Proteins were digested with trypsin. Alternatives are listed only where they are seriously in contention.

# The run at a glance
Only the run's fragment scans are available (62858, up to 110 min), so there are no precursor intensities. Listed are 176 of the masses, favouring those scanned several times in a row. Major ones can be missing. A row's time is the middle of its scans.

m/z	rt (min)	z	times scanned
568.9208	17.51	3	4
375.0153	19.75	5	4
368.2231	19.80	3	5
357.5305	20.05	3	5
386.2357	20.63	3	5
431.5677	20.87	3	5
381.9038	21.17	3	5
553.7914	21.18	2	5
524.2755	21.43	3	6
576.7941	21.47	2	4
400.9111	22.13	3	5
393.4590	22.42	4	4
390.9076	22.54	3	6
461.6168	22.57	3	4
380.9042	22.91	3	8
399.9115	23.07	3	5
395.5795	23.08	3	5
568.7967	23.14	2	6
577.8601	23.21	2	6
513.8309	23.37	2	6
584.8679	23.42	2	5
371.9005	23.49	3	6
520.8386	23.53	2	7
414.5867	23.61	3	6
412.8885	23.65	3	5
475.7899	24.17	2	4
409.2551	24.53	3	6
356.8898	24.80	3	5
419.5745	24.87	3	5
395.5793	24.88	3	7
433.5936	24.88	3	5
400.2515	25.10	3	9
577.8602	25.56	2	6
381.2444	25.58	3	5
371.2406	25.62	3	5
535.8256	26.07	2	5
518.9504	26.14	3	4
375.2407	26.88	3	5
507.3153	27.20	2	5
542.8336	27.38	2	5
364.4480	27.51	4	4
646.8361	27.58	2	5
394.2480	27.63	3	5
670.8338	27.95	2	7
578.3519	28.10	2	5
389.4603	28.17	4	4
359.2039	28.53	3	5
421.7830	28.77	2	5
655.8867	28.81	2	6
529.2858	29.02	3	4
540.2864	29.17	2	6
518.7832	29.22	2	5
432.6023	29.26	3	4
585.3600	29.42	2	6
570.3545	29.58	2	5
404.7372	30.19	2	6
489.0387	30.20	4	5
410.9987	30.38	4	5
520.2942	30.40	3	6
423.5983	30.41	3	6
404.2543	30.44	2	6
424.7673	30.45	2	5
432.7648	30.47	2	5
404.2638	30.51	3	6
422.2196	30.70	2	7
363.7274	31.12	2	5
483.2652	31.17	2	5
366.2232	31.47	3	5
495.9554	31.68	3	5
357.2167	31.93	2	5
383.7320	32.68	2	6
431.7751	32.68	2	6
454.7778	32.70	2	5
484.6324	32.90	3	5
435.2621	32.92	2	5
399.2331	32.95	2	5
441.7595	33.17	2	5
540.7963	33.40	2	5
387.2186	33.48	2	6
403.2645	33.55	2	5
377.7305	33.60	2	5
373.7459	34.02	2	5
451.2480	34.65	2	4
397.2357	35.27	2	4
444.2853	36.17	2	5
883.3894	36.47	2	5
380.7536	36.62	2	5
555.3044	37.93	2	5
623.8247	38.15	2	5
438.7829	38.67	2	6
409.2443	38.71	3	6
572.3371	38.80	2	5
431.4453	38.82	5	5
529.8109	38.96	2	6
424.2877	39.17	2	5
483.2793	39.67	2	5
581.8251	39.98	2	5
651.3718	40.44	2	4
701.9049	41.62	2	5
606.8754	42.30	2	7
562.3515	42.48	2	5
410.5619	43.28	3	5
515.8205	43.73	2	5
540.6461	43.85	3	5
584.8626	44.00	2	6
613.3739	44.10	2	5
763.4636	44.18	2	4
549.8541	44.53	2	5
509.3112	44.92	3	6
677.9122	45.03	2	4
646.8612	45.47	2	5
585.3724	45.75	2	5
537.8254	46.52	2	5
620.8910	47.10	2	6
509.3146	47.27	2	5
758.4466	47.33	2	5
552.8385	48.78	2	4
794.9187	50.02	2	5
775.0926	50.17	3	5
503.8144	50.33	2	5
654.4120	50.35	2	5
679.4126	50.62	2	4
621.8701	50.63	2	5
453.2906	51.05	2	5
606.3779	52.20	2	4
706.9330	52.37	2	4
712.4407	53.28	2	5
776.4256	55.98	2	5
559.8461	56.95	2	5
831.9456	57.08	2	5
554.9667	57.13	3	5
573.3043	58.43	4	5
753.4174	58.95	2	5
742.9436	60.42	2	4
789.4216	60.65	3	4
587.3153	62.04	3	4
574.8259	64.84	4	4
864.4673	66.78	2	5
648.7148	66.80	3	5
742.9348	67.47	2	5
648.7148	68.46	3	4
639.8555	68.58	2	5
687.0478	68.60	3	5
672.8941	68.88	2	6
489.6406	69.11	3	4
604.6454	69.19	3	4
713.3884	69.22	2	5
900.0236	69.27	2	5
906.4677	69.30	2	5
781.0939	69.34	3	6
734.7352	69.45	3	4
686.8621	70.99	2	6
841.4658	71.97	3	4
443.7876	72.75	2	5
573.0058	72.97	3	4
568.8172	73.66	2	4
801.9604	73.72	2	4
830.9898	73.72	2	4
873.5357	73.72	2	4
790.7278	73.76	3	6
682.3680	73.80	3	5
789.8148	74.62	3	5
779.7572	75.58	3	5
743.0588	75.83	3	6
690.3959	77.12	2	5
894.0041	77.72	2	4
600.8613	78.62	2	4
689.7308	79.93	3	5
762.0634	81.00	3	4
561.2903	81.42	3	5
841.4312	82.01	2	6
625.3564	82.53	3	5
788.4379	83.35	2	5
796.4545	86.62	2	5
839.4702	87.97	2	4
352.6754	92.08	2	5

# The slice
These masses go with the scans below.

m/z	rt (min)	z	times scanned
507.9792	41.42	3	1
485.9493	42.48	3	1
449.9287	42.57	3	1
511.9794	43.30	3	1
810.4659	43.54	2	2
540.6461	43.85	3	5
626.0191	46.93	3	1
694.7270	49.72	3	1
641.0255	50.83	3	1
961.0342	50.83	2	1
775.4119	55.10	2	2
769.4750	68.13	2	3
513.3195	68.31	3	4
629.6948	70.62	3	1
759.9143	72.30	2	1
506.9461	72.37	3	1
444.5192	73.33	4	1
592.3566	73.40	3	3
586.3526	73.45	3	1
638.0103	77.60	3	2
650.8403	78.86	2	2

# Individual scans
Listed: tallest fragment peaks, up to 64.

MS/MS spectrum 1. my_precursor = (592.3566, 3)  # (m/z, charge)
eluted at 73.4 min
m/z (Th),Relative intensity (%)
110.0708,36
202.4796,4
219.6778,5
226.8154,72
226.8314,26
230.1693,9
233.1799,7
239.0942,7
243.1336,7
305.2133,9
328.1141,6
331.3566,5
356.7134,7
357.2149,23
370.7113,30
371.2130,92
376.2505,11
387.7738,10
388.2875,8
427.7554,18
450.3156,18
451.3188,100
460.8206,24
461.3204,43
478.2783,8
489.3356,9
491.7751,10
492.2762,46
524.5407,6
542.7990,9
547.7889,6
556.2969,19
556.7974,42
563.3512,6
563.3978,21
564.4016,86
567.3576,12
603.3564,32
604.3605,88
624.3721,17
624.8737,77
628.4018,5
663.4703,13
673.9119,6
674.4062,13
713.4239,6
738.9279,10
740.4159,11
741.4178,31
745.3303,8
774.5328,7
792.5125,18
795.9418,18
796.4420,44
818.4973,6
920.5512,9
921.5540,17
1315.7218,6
Fragment matches:
110.0708,immonium H
243.1336,IE internal
305.2133,whole tag
371.2130,b4++
376.2505,b1+
427.7554,b5++
451.3188,y1+
489.3356,b2+
492.2762,b6++
547.7889,b7-H2O++
556.7974,b7++
564.4016,y2+
604.3605,b3+
663.4703,y3+
713.4239,a4+
741.4178,b4+
792.5125,y4+
921.5540,y5+
Best match: (+304.21)-ALDHIEEVIK(+304.21), probability 0.99

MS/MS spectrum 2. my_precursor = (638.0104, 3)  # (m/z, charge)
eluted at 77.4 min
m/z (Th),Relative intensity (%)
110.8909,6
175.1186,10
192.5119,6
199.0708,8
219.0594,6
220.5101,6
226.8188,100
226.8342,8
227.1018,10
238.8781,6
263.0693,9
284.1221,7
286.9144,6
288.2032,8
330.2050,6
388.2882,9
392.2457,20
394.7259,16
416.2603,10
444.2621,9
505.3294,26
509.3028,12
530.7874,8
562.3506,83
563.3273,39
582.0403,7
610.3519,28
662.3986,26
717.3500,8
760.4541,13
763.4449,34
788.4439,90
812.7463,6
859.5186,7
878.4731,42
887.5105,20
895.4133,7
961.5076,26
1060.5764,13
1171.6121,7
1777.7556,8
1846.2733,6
Fragment matches:
175.1186,y1+
227.1018,PE internal
263.0693,M(+15.99)D internal
284.1221,GPE internal
288.2032,y2+
392.2457,b1+
416.2603,y3+
505.3294,b2+
562.3506,b3+
563.3273,y4+
662.3986,y5+
760.4541,a5+
763.4449,y6+
788.4439,b5+
859.5186,a6+
878.4731,y7+
887.5105,b6+
961.5076,y8-CH4SO+
1060.5764,y9-CH4SO+
Best match: (+304.21)-SIGPEVM(+15.99)DTVFQIR, probability 0.99

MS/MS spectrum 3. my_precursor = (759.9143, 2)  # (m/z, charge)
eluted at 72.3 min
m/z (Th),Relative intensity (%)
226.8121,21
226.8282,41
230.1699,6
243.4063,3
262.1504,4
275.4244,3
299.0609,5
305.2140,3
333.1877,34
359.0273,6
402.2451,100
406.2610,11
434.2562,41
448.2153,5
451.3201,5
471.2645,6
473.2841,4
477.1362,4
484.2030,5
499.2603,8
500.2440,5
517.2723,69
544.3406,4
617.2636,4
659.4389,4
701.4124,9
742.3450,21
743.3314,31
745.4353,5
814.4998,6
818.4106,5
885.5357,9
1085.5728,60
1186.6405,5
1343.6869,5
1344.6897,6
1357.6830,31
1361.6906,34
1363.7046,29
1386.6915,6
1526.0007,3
Fragment matches:
262.1504,y2+
305.2140,whole tag
333.1877,y3+
406.2610,a1+
434.2562,b1+
448.2153,y4+
617.2636,y5-NH3+
701.4124,b4+
814.4998,b5+
818.4106,y7+
885.5357,b6+
1085.5728,y10+
1186.6405,b8+
Best match: (+304.21)-EPGILAWDASR, probability 0.99

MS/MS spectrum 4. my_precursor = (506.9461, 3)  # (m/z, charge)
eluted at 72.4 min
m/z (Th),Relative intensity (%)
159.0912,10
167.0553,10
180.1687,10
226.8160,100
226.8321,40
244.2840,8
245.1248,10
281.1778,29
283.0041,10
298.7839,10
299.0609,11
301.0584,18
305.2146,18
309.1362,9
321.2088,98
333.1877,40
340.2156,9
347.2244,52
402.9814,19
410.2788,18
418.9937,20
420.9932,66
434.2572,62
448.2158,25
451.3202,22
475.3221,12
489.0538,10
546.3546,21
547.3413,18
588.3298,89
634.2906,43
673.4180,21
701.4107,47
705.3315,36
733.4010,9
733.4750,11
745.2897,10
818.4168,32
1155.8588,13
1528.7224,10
Same neutral mass as scan 3, at another charge and at about the same time. Shared peaks include scan 3's b1+, b4+, y3+, y4+ and y7+.
Fragment matches:
159.0912,immonium W
245.1248,y2-NH3+
305.2146,whole tag
309.1362,y5-NH3++
333.1877,y3+
434.2572,b1+
448.2158,y4+
588.3298,b3+
634.2906,y5+
673.4180,a4+
701.4107,b4+
705.3315,y6+
818.4168,y7+
Best match: (+304.21)-EPGILAWDASR, probability 0.99

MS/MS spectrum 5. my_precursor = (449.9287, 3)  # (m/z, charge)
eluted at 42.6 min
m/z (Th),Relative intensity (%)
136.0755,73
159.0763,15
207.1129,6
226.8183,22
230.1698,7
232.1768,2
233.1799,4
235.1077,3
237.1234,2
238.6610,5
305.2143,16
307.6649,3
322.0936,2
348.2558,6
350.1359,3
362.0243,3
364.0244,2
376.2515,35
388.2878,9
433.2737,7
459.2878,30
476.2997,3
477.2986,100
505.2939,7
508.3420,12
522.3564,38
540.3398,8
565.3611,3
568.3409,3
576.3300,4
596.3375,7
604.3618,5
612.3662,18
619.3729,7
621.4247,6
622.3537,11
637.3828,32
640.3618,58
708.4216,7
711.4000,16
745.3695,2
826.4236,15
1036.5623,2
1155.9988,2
Fragment matches:
136.0755,immonium Y
207.1129,YA-CO internal
235.1077,YA internal
305.2143,whole tag
348.2558,a1+
350.1359,YAD internal
376.2515,b1+
459.2878,b2-H2O+
477.2986,b2+
522.3564,y2+
612.3662,a3+
619.3729,y3-H2O+
622.3537,b3-H2O+
637.3828,y3+
640.3618,b3+
708.4216,y4+
711.4000,b4+
826.4236,b5+
Best match: (+304.21)-ATYADAK(+304.21), probability 0.95

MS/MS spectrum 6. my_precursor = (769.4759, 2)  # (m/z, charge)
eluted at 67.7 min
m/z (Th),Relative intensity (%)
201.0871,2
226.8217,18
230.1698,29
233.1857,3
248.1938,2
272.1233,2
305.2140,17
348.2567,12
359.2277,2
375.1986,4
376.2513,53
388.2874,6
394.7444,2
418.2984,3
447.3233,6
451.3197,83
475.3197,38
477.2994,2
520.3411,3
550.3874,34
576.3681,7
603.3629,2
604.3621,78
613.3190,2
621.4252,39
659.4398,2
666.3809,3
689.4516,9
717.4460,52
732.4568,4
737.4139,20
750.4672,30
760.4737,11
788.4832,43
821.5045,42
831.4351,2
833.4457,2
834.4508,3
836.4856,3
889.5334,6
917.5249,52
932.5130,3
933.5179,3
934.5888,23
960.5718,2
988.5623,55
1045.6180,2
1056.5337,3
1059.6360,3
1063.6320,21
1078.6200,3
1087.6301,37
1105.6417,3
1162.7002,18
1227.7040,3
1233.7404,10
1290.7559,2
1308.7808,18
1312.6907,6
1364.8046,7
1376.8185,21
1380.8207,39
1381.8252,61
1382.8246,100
Fragment matches:
201.0871,AE internal
272.1233,AEA internal
305.2140,whole tag
348.2567,a1+
376.2513,b1+
447.3233,a2+
451.3197,y1+
475.3197,b2+
550.3874,y2+
576.3681,a3+
604.3621,b3+
621.4252,y3+
689.4516,a4+
717.4460,b4+
732.4568,y4-H2O+
750.4672,y4+
760.4737,p-H2O++
788.4832,b5+
821.5045,y5+
889.5334,a6+
917.5249,b6+
934.5888,y6+
960.5718,a7+
988.5623,b7+
1045.6180,y7-H2O+
1059.6360,a8+
1063.6320,y7+
1087.6301,b8+
1162.7002,y8+
Best match: (+304.21)-AVEIAEAVK(+304.21), probability 0.99

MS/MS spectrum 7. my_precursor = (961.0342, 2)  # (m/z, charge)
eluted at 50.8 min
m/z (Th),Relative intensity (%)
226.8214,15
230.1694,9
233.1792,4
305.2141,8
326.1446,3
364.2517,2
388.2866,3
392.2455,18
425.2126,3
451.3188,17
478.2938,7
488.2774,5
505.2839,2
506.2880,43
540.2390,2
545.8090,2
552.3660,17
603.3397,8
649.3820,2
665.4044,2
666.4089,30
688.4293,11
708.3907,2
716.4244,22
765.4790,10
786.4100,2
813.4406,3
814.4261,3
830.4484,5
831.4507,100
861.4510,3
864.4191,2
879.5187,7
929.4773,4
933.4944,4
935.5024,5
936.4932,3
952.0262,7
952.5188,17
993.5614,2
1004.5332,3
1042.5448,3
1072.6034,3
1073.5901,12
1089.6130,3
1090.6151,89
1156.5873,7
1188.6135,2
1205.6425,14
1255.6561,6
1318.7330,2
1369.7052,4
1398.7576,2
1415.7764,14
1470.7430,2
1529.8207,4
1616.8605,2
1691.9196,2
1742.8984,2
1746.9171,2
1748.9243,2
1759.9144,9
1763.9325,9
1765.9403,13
Fragment matches:
305.2141,whole tag
326.1446,PNN internal
364.2517,a1+
392.2455,b1+
425.2126,PNNV internal
451.3188,y1+
478.2938,a2+
488.2774,b2-H2O+
506.2880,b2+
545.8090,y7++
552.3660,y2+
603.3397,b3+
649.3820,y3-NH3+
666.4089,y3+
688.4293,a4+
708.3907,y10++
716.4244,b4+
765.4790,y4+
813.4406,b5-H2O+
814.4261,b5-NH3+
831.4507,b5+
879.5187,y5+
952.0262,p-H2O++
952.5188,p-NH3++
993.5614,y6+
1042.5448,b7+
1072.6034,y7-H2O+
1073.5901,y7-NH3+
1090.6151,y7+
1156.5873,b8+
1188.6135,y8-NH3+
1205.6425,y8+
1255.6561,b9+
1318.7330,y9+
1369.7052,b10+
1398.7576,y10-NH3+
1415.7764,y10+
1470.7430,b11+
1529.8207,y11+
Best match: (+304.21)-SNPIDPNNVNTK(+304.21), probability 0.99

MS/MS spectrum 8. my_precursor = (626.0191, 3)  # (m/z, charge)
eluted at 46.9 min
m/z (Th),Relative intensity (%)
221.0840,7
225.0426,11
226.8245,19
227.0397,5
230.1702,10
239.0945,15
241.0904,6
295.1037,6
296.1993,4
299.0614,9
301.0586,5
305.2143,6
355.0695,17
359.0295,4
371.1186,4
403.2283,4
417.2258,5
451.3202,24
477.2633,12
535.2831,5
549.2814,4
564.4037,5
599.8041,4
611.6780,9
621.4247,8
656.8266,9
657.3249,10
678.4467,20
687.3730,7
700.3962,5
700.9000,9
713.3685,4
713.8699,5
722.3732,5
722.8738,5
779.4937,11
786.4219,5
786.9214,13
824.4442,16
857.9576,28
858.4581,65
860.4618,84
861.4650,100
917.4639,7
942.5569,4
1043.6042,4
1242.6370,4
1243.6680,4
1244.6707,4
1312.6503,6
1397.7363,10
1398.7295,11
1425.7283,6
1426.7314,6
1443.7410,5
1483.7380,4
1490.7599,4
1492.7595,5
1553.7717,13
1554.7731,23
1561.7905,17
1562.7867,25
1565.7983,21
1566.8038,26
Fragment matches:
305.2143,whole tag
417.2258,b5++
451.3202,y1+
477.2633,b2+
549.2814,b7++
564.4037,y2+
599.8041,b8++
621.4247,y3+
656.8266,b10++
657.3249,b10++ iso1
678.4467,y4+
687.3730,b4-NH3+
700.3962,y10++
700.9000,y10++ iso1
713.3685,b11++
713.8699,b11++ iso1
779.4937,y5+
917.4639,b6-NH3+
942.5569,y6+
1043.6042,y7+
1312.6503,b10+
1397.7363,a11+
1398.7295,a11+ iso1
1425.7283,b11+
1426.7314,b11+ iso1
Best match: (+304.21)-GDRAETYTGGLK(+304.21), probability 0.99

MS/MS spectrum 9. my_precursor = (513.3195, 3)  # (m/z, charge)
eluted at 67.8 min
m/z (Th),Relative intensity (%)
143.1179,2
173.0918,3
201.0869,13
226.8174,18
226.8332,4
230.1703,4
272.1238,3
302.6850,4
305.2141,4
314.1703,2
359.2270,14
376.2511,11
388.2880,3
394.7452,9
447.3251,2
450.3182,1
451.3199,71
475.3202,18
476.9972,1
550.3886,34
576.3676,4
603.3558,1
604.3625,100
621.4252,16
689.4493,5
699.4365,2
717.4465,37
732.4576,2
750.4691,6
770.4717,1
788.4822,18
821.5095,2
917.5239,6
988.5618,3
The same neutral mass as scan 6, in a different charge state and at about the same time. The peaks in common include that scan's b5+, b6+, b7+, y1+, y2+, y3+, y4+ and y5+.
Fragment matches:
173.0918,AE-CO internal
201.0869,AE internal
272.1238,AEA internal
305.2141,whole tag
314.1703,EIA internal
376.2511,b1+
447.3251,a2+
451.3199,y1+
475.3202,b2+
550.3886,y2+
576.3676,a3+
604.3625,b3+
621.4252,y3+
689.4493,a4+
699.4365,b4-H2O+
717.4465,b4+
732.4576,y4-H2O+
750.4691,y4+
770.4717,b5-H2O+
788.4822,b5+
821.5095,y5+
917.5239,b6+
988.5618,b7+
Best match: (+304.21)-AVEIAEAVK(+304.21), probability 0.99

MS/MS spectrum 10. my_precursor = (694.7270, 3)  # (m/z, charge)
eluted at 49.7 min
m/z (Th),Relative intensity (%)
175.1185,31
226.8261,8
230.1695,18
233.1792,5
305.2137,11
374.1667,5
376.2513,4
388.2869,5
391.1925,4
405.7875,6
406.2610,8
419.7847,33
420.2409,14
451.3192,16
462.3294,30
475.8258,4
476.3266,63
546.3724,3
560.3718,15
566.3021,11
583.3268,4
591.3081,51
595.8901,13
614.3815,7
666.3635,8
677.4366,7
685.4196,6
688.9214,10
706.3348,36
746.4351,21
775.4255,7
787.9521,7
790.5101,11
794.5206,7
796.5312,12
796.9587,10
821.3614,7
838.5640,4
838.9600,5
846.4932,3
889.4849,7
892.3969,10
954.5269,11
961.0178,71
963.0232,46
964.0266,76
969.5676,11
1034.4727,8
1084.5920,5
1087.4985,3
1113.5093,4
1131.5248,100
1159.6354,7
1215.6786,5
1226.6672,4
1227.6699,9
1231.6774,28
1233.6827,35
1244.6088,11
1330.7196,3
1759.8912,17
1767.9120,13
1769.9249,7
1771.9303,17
Fragment matches:
175.1185,y1+
305.2137,whole tag
374.1667,y3-NH3+
391.1925,y3+
406.2610,b1+
419.7847,b2++
476.3266,b3++
560.3718,b5++
591.3081,y5+
595.8901,b6++
688.9214,b8++
706.3348,y6+
746.4351,b9++
787.9521,b10-H2O++
796.9587,b10++
821.3614,y7+
838.5640,b2+
838.9600,y13++
846.4932,b11++
892.3969,y8+
954.5269,b13++
1034.4727,y10+
1113.5093,y11-H2O+
1131.5248,y11+
1244.6088,y12+
Best match: (+304.21)-TK(+304.21)IPAAADDTVTDR, probability 0.99

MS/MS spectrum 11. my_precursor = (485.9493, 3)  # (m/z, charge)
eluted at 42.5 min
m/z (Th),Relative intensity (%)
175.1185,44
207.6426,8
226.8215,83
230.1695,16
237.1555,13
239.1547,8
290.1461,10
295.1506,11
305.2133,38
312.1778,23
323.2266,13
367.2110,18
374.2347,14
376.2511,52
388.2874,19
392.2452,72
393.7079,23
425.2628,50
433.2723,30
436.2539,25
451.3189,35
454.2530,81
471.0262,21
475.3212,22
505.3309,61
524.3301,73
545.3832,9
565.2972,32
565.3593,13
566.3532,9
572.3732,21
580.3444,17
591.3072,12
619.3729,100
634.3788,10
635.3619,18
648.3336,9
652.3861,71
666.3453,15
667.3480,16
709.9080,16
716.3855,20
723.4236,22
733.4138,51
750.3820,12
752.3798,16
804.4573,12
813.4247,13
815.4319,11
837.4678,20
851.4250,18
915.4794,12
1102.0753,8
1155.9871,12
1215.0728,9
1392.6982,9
Fragment matches:
175.1185,y1+
295.1506,y2-NH3+
305.2133,whole tag
312.1778,y2+
392.2452,b1+
425.2628,y3+
505.3309,b2+
524.3301,y4+
619.3729,b3+
635.3619,y5-NH3+
652.3861,y5+
716.3855,b4-NH3+
723.4236,y6+
733.4138,b4+
804.4573,b5+
837.4678,y7+
915.4794,b6-NH3+
Best match: (+304.21)-SLNNAQVLHR, probability 0.99

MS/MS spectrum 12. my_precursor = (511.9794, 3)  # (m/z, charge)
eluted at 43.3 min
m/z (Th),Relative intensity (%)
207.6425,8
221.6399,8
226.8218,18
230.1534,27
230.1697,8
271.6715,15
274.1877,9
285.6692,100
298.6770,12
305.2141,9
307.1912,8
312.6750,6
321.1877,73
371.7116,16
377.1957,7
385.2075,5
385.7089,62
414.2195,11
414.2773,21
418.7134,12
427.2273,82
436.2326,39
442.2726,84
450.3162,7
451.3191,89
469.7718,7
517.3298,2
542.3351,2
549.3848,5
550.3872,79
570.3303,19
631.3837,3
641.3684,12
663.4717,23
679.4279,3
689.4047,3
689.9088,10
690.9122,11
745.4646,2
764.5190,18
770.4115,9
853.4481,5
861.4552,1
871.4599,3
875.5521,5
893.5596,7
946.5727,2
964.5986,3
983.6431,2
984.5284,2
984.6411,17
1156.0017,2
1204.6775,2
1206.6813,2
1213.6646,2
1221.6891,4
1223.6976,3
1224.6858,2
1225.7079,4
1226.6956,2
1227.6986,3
Fragment matches:
221.6399,b1++
285.6692,b2++
305.2141,whole tag
312.6750,b3-NH3++
321.1877,b3++
377.1957,b4-NH3++
385.7089,b4++
414.2773,a1+
427.2273,b5-H2O++
436.2326,b5++
442.2726,b1+
451.3191,y1+
542.3351,a2+
550.3872,y2+
570.3303,b2+
641.3684,b3+
663.4717,y3+
764.5190,y4+
770.4115,b4+
853.4481,b5-H2O+
871.4599,b5+
875.5521,y5-H2O+
893.5596,y5+
964.5986,y6+
Best match: (+304.21)-HQAETLVK(+304.21), probability 0.99

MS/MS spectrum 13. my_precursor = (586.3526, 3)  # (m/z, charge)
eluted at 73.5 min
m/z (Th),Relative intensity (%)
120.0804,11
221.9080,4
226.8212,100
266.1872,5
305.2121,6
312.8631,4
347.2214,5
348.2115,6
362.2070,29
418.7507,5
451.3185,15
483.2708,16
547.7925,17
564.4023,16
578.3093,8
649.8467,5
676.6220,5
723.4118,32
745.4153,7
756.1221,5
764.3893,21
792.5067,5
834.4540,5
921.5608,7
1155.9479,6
Relative to scan 1, the neutral mass is about 18.01 Da lighter. Recurring here: that scan's y1+, y2+, y4+ and y5+. Shifted by that mass, divided by the ion's charge: scan 1's b4+ to 723.4118, b4++ to 362.2070, b5++ to 418.7507, b6++ to 483.2708, b7++ to 547.7925.
Fragment matches:
305.2121,whole tag
362.2070,b4++
418.7507,b5++
451.3185,y1+
483.2708,b6++
547.7925,b7++
564.4023,y2+
723.4118,b4+
792.5067,y4+
921.5608,y5+
Best match: (+304.21)-ALD(-18.01)HIEEVIK(+304.21), probability 0.85

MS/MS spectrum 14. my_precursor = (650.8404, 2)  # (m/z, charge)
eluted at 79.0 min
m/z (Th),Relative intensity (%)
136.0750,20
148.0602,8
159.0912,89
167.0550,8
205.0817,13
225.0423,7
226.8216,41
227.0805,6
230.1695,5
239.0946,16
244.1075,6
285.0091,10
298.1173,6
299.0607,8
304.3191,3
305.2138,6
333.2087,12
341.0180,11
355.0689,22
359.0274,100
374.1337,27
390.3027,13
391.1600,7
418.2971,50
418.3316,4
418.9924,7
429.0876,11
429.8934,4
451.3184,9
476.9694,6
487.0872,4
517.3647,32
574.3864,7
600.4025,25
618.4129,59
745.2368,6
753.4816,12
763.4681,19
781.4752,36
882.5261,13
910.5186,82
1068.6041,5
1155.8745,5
Fragment matches:
136.0750,immonium Y
148.0602,y1+
159.0912,immonium W
205.0817,y2+
244.1075,WG internal
305.2138,whole tag
390.3027,a1+
391.1600,y3+
418.2971,b1+
517.3647,b2+
600.4025,b3-H2O+
618.4129,b3+
753.4816,a4+
763.4681,b4-H2O+
781.4752,b4+
882.5261,a5+
910.5186,b5+
Best match: (+304.21)-IVTYEWGE, probability 0.99

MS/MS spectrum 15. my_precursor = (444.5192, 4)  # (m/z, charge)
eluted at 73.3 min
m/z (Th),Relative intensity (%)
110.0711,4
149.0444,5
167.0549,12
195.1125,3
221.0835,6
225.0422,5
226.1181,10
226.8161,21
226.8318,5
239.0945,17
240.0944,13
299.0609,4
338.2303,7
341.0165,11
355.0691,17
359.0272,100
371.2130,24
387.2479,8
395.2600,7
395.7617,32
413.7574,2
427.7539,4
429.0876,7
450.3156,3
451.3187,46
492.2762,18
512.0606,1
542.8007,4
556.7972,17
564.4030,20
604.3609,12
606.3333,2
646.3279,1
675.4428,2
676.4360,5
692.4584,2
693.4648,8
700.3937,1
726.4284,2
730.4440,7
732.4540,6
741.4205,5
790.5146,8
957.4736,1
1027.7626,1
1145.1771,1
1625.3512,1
The same neutral mass as scan 1, at another charge and at about the same time. The peaks in common include that scan's b3+, b4+, b4++, b5++, b6++, b7++, y1+ and y2+.
Fragment matches:
110.0711,immonium H
371.2130,b4++
427.7539,b5++
451.3187,y1+
492.2762,b6++
556.7972,b7++
564.4030,y2+
604.3609,b3+
606.3333,b8++
741.4205,b4+
Best match: (+304.21)-ALDHIEEVIK(+304.21), probability 0.99

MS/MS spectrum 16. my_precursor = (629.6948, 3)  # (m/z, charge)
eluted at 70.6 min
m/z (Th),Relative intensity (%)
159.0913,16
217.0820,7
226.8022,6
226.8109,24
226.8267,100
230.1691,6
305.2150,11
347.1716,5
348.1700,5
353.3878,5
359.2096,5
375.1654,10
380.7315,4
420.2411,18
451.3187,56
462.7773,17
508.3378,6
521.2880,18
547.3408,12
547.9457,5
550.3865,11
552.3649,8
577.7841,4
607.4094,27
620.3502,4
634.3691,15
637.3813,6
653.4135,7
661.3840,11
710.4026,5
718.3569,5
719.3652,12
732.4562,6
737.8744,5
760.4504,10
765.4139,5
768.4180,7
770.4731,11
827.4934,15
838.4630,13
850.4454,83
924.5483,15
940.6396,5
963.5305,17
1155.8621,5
Fragment matches:
217.0820,TD internal
305.2150,whole tag
375.1654,PGYG internal
420.2411,b1+
451.3187,y1+
462.7773,y6++
521.2880,b2+
550.3865,y2+
607.4094,y3+
634.3691,b3+
770.4731,y4+
827.4934,y5+
850.4454,b5+
924.5483,y6+
963.5305,b6+
Best match: (+304.21)-N(+0.98)TLTDIPGYGVK(+304.21), probability 0.99

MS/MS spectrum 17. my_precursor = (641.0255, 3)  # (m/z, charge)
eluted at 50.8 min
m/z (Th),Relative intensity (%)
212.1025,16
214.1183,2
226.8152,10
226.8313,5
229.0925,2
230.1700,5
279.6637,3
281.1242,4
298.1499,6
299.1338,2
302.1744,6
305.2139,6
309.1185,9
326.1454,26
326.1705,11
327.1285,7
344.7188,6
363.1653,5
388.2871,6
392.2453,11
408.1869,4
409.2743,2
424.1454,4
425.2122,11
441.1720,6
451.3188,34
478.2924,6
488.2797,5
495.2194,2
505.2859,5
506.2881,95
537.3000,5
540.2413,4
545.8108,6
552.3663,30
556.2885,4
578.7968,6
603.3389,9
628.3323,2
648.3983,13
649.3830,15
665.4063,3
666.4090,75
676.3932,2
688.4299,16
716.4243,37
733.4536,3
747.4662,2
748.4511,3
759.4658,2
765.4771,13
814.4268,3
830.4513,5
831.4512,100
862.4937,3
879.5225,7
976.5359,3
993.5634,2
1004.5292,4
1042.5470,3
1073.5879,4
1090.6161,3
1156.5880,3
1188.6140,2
The same neutral mass as scan 7, at another charge and at about the same time. The peaks in common include scan 7's y1+, y2+, y3+, y4+, y5+, y6+, y7+ and y7++.
Fragment matches:
212.1025,NP internal
214.1183,NV internal
229.0925,NN internal
305.2139,whole tag
326.1454,PNN internal
326.1705,PID internal
327.1285,DPN internal
392.2453,b1+
425.2122,PNNV internal
441.1720,DPNN internal
451.3188,y1+
478.2924,a2+
488.2797,b2-H2O+
506.2881,b2+
537.3000,y7-NH3++
545.8108,y7++
552.3663,y2+
603.3389,b3+
648.3983,y3-H2O+
649.3830,y3-NH3+
666.4090,y3+
688.4299,a4+
716.4243,b4+
747.4662,y4-H2O+
748.4511,y4-NH3+
765.4771,y4+
814.4268,b5-NH3+
831.4512,b5+
862.4937,y5-NH3+
879.5225,y5+
976.5359,y6-NH3+
993.5634,y6+
1042.5470,b7+
1073.5879,y7-NH3+
1090.6161,y7+
1156.5880,b8+
1188.6140,y8-NH3+
Best match: (+304.21)-SNPIDPNNVNTK(+304.21), probability 0.99

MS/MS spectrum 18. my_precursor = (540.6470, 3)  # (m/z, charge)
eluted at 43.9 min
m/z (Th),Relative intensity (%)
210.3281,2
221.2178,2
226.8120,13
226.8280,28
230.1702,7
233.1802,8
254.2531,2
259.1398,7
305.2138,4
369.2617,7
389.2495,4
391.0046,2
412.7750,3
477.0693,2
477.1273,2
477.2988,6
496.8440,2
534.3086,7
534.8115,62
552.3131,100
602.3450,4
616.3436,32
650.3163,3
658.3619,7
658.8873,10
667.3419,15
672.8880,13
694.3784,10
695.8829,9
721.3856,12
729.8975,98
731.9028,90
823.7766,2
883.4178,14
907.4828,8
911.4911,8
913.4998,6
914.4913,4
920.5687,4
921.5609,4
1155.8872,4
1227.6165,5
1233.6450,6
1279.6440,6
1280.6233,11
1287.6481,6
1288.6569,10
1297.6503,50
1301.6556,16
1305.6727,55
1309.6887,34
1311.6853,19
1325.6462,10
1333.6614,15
Fragment matches:
259.1398,y2-NH3+
305.2138,whole tag
369.2617,b1++
389.2495,y3+
412.7750,b2++
477.2988,b3++
534.3086,y4-H2O+
534.8115,b4++
552.3131,y4+
616.3436,b5++
650.3163,y5-NH3+
667.3419,y5+
672.8880,b6++
883.4178,y7+
Best match: (+304.21)-K(+304.21)SEDYLTR, probability 0.99

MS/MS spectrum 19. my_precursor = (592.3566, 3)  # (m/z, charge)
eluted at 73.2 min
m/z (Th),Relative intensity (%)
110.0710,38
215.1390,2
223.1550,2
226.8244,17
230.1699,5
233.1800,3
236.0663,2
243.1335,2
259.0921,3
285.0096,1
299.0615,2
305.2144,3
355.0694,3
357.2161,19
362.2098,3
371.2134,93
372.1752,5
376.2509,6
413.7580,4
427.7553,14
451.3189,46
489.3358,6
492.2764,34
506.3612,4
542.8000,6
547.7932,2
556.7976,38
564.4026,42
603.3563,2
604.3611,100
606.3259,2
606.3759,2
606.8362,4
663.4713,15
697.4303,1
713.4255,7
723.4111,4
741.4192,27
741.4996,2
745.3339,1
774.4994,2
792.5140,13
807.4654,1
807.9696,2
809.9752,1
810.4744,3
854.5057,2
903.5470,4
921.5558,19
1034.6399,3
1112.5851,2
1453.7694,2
Same precursor as scan 1 and at about the same time. Shared peaks include that scan's b5++, b6++, b7++, y1+, y2+, y3+, y4+ and y5+.
Fragment matches:
110.0710,immonium H
215.1390,IE-CO internal
243.1335,IE internal
259.0921,EE internal
305.2144,whole tag
362.2098,b4-H2O++
371.2134,b4++
372.1752,IEE internal
376.2509,b1+
427.7553,b5++
451.3189,y1+
489.3358,b2+
492.2764,b6++
547.7932,b7-H2O++
556.7976,b7++
564.4026,y2+
604.3611,b3+
606.3259,b8++
663.4713,y3+
713.4255,a4+
723.4111,b4-H2O+
741.4192,b4+
774.4994,y4-H2O+
792.5140,y4+
854.5057,b5+
903.5470,y5-H2O+
921.5558,y5+
1034.6399,y6+
1112.5851,b7+
Best match: (+304.21)-ALDHIEEVIK(+304.21), probability 0.99

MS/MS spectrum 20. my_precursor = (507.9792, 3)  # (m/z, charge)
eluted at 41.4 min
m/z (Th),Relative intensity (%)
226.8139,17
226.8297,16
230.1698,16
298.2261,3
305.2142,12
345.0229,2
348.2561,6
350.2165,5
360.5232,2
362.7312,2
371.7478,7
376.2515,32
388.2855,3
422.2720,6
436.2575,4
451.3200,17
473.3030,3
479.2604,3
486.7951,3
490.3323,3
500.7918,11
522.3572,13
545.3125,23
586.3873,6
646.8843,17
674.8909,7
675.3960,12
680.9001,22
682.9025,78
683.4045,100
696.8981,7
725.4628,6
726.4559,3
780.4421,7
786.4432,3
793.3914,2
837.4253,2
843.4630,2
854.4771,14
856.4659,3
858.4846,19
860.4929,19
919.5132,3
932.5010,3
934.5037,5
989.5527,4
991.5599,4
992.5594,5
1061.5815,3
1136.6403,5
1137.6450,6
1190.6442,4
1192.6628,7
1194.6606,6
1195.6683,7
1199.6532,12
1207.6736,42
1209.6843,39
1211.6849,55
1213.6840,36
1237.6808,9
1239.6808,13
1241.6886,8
Fragment matches:
305.2142,whole tag
348.2561,a1+
371.7478,b4++
376.2515,b1+
451.3200,y1+
473.3030,b2+
500.7918,b6++
522.3572,y2+
586.3873,b3+
725.4628,b4-NH3+
780.4421,y4+
919.5132,y5-NH3+
Best match: (+304.21)-APLREEAK(+304.21), probability 0.90

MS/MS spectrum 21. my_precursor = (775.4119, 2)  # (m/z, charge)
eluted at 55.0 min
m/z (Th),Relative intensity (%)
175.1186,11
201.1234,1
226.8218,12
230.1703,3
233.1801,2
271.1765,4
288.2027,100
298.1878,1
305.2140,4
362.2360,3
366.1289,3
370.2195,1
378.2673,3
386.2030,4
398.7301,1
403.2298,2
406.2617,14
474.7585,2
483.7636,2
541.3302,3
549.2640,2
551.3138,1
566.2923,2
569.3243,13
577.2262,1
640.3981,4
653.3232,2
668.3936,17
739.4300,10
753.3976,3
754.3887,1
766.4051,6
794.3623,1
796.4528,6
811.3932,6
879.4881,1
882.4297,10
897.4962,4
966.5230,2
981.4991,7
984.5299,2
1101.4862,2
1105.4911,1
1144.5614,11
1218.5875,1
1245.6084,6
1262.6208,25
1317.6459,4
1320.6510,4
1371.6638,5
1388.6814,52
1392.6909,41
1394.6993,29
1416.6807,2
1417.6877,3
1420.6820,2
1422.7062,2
Fragment matches:
175.1186,y1+
271.1765,y2-NH3+
288.2027,y2+
305.2140,whole tag
366.1289,SYD internal
378.2673,a1+
386.2030,y3-NH3+
403.2298,y3+
406.2617,b1+
541.3302,a2+
549.2640,y4-NH3+
551.3138,b2-H2O+
566.2923,y4+
569.3243,b2+
640.3981,a3+
653.3232,y5+
668.3936,b3+
739.4300,b4+
766.4051,p-H2O++
794.3623,y7-NH3+
796.4528,b5+
811.3932,y7+
879.4881,b6-H2O+
882.4297,y8+
897.4962,b6+
966.5230,b7-H2O+
981.4991,y9+
984.5299,b7+
1144.5614,y10+
1262.6208,b9+
Best match: (+304.21)-TYVAGTSYDLR, probability 0.99

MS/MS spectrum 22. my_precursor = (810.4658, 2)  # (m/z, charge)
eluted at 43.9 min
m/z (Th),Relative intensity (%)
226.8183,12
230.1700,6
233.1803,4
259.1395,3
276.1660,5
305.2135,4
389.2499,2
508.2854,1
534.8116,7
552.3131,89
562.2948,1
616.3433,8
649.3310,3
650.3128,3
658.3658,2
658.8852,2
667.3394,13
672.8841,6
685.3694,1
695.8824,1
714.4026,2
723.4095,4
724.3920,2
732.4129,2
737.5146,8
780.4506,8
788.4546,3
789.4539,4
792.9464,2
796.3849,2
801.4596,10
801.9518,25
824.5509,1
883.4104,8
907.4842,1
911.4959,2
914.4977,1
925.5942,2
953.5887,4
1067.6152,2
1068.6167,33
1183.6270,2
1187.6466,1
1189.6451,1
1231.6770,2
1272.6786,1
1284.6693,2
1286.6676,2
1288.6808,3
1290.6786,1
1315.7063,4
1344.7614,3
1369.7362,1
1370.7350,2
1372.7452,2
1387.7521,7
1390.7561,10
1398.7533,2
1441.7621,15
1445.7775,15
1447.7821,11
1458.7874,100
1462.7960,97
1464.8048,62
The same neutral mass as scan 18, in a different charge state and at about the same time. Shared peaks include that scan's b4++, b5++, b6++, y3+, y4+, y5+ and y7+.
Fragment matches:
259.1395,y2-NH3+
276.1660,y2+
305.2135,whole tag
389.2499,y3+
534.8116,b4++
552.3131,y4+
616.3433,b5++
649.3310,y5-H2O+
650.3128,y5-NH3+
667.3394,y5+
672.8841,b6++
714.4026,b7-H2O++
723.4095,b7++
737.5146,b1+
796.3849,y6+
801.4596,p-H2O++
801.9518,p-NH3++
824.5509,b2+
883.4104,y7+
925.5942,a3+
953.5887,b3+
1068.6167,b4+
1231.6770,b5+
1344.7614,b6+
Best match: (+304.21)-K(+304.21)SEDYLTR, probability 0.99

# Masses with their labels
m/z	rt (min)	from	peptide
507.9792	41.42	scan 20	(+304.21)-APLREEAK(+304.21)
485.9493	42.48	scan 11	(+304.21)-SLNNAQVLHR
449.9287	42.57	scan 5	(+304.21)-ATYADAK(+304.21)
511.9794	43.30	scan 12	(+304.21)-HQAETLVK(+304.21)
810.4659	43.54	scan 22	(+304.21)-K(+304.21)SEDYLTR
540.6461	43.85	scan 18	(+304.21)-K(+304.21)SEDYLTR
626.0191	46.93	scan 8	(+304.21)-GDRAETYTGGLK(+304.21)
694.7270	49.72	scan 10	(+304.21)-TK(+304.21)IPAAADDTVTDR
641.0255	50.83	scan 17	(+304.21)-SNPIDPNNVNTK(+304.21)
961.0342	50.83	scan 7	(+304.21)-SNPIDPNNVNTK(+304.21)
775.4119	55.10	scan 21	(+304.21)-TYVAGTSYDLR
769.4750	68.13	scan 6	(+304.21)-AVEIAEAVK(+304.21)
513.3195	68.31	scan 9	(+304.21)-AVEIAEAVK(+304.21)
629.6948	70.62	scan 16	(+304.21)-N(+0.98)TLTDIPGYGVK(+304.21)
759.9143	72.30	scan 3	(+304.21)-EPGILAWDASR
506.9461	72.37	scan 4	(+304.21)-EPGILAWDASR
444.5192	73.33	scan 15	(+304.21)-ALDHIEEVIK(+304.21)
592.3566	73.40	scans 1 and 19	(+304.21)-ALDHIEEVIK(+304.21)
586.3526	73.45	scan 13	(+304.21)-ALD(-18.01)HIEEVIK(+304.21)
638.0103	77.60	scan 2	(+304.21)-SIGPEVM(+15.99)DTVFQIR
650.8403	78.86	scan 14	(+304.21)-IVTYEWGE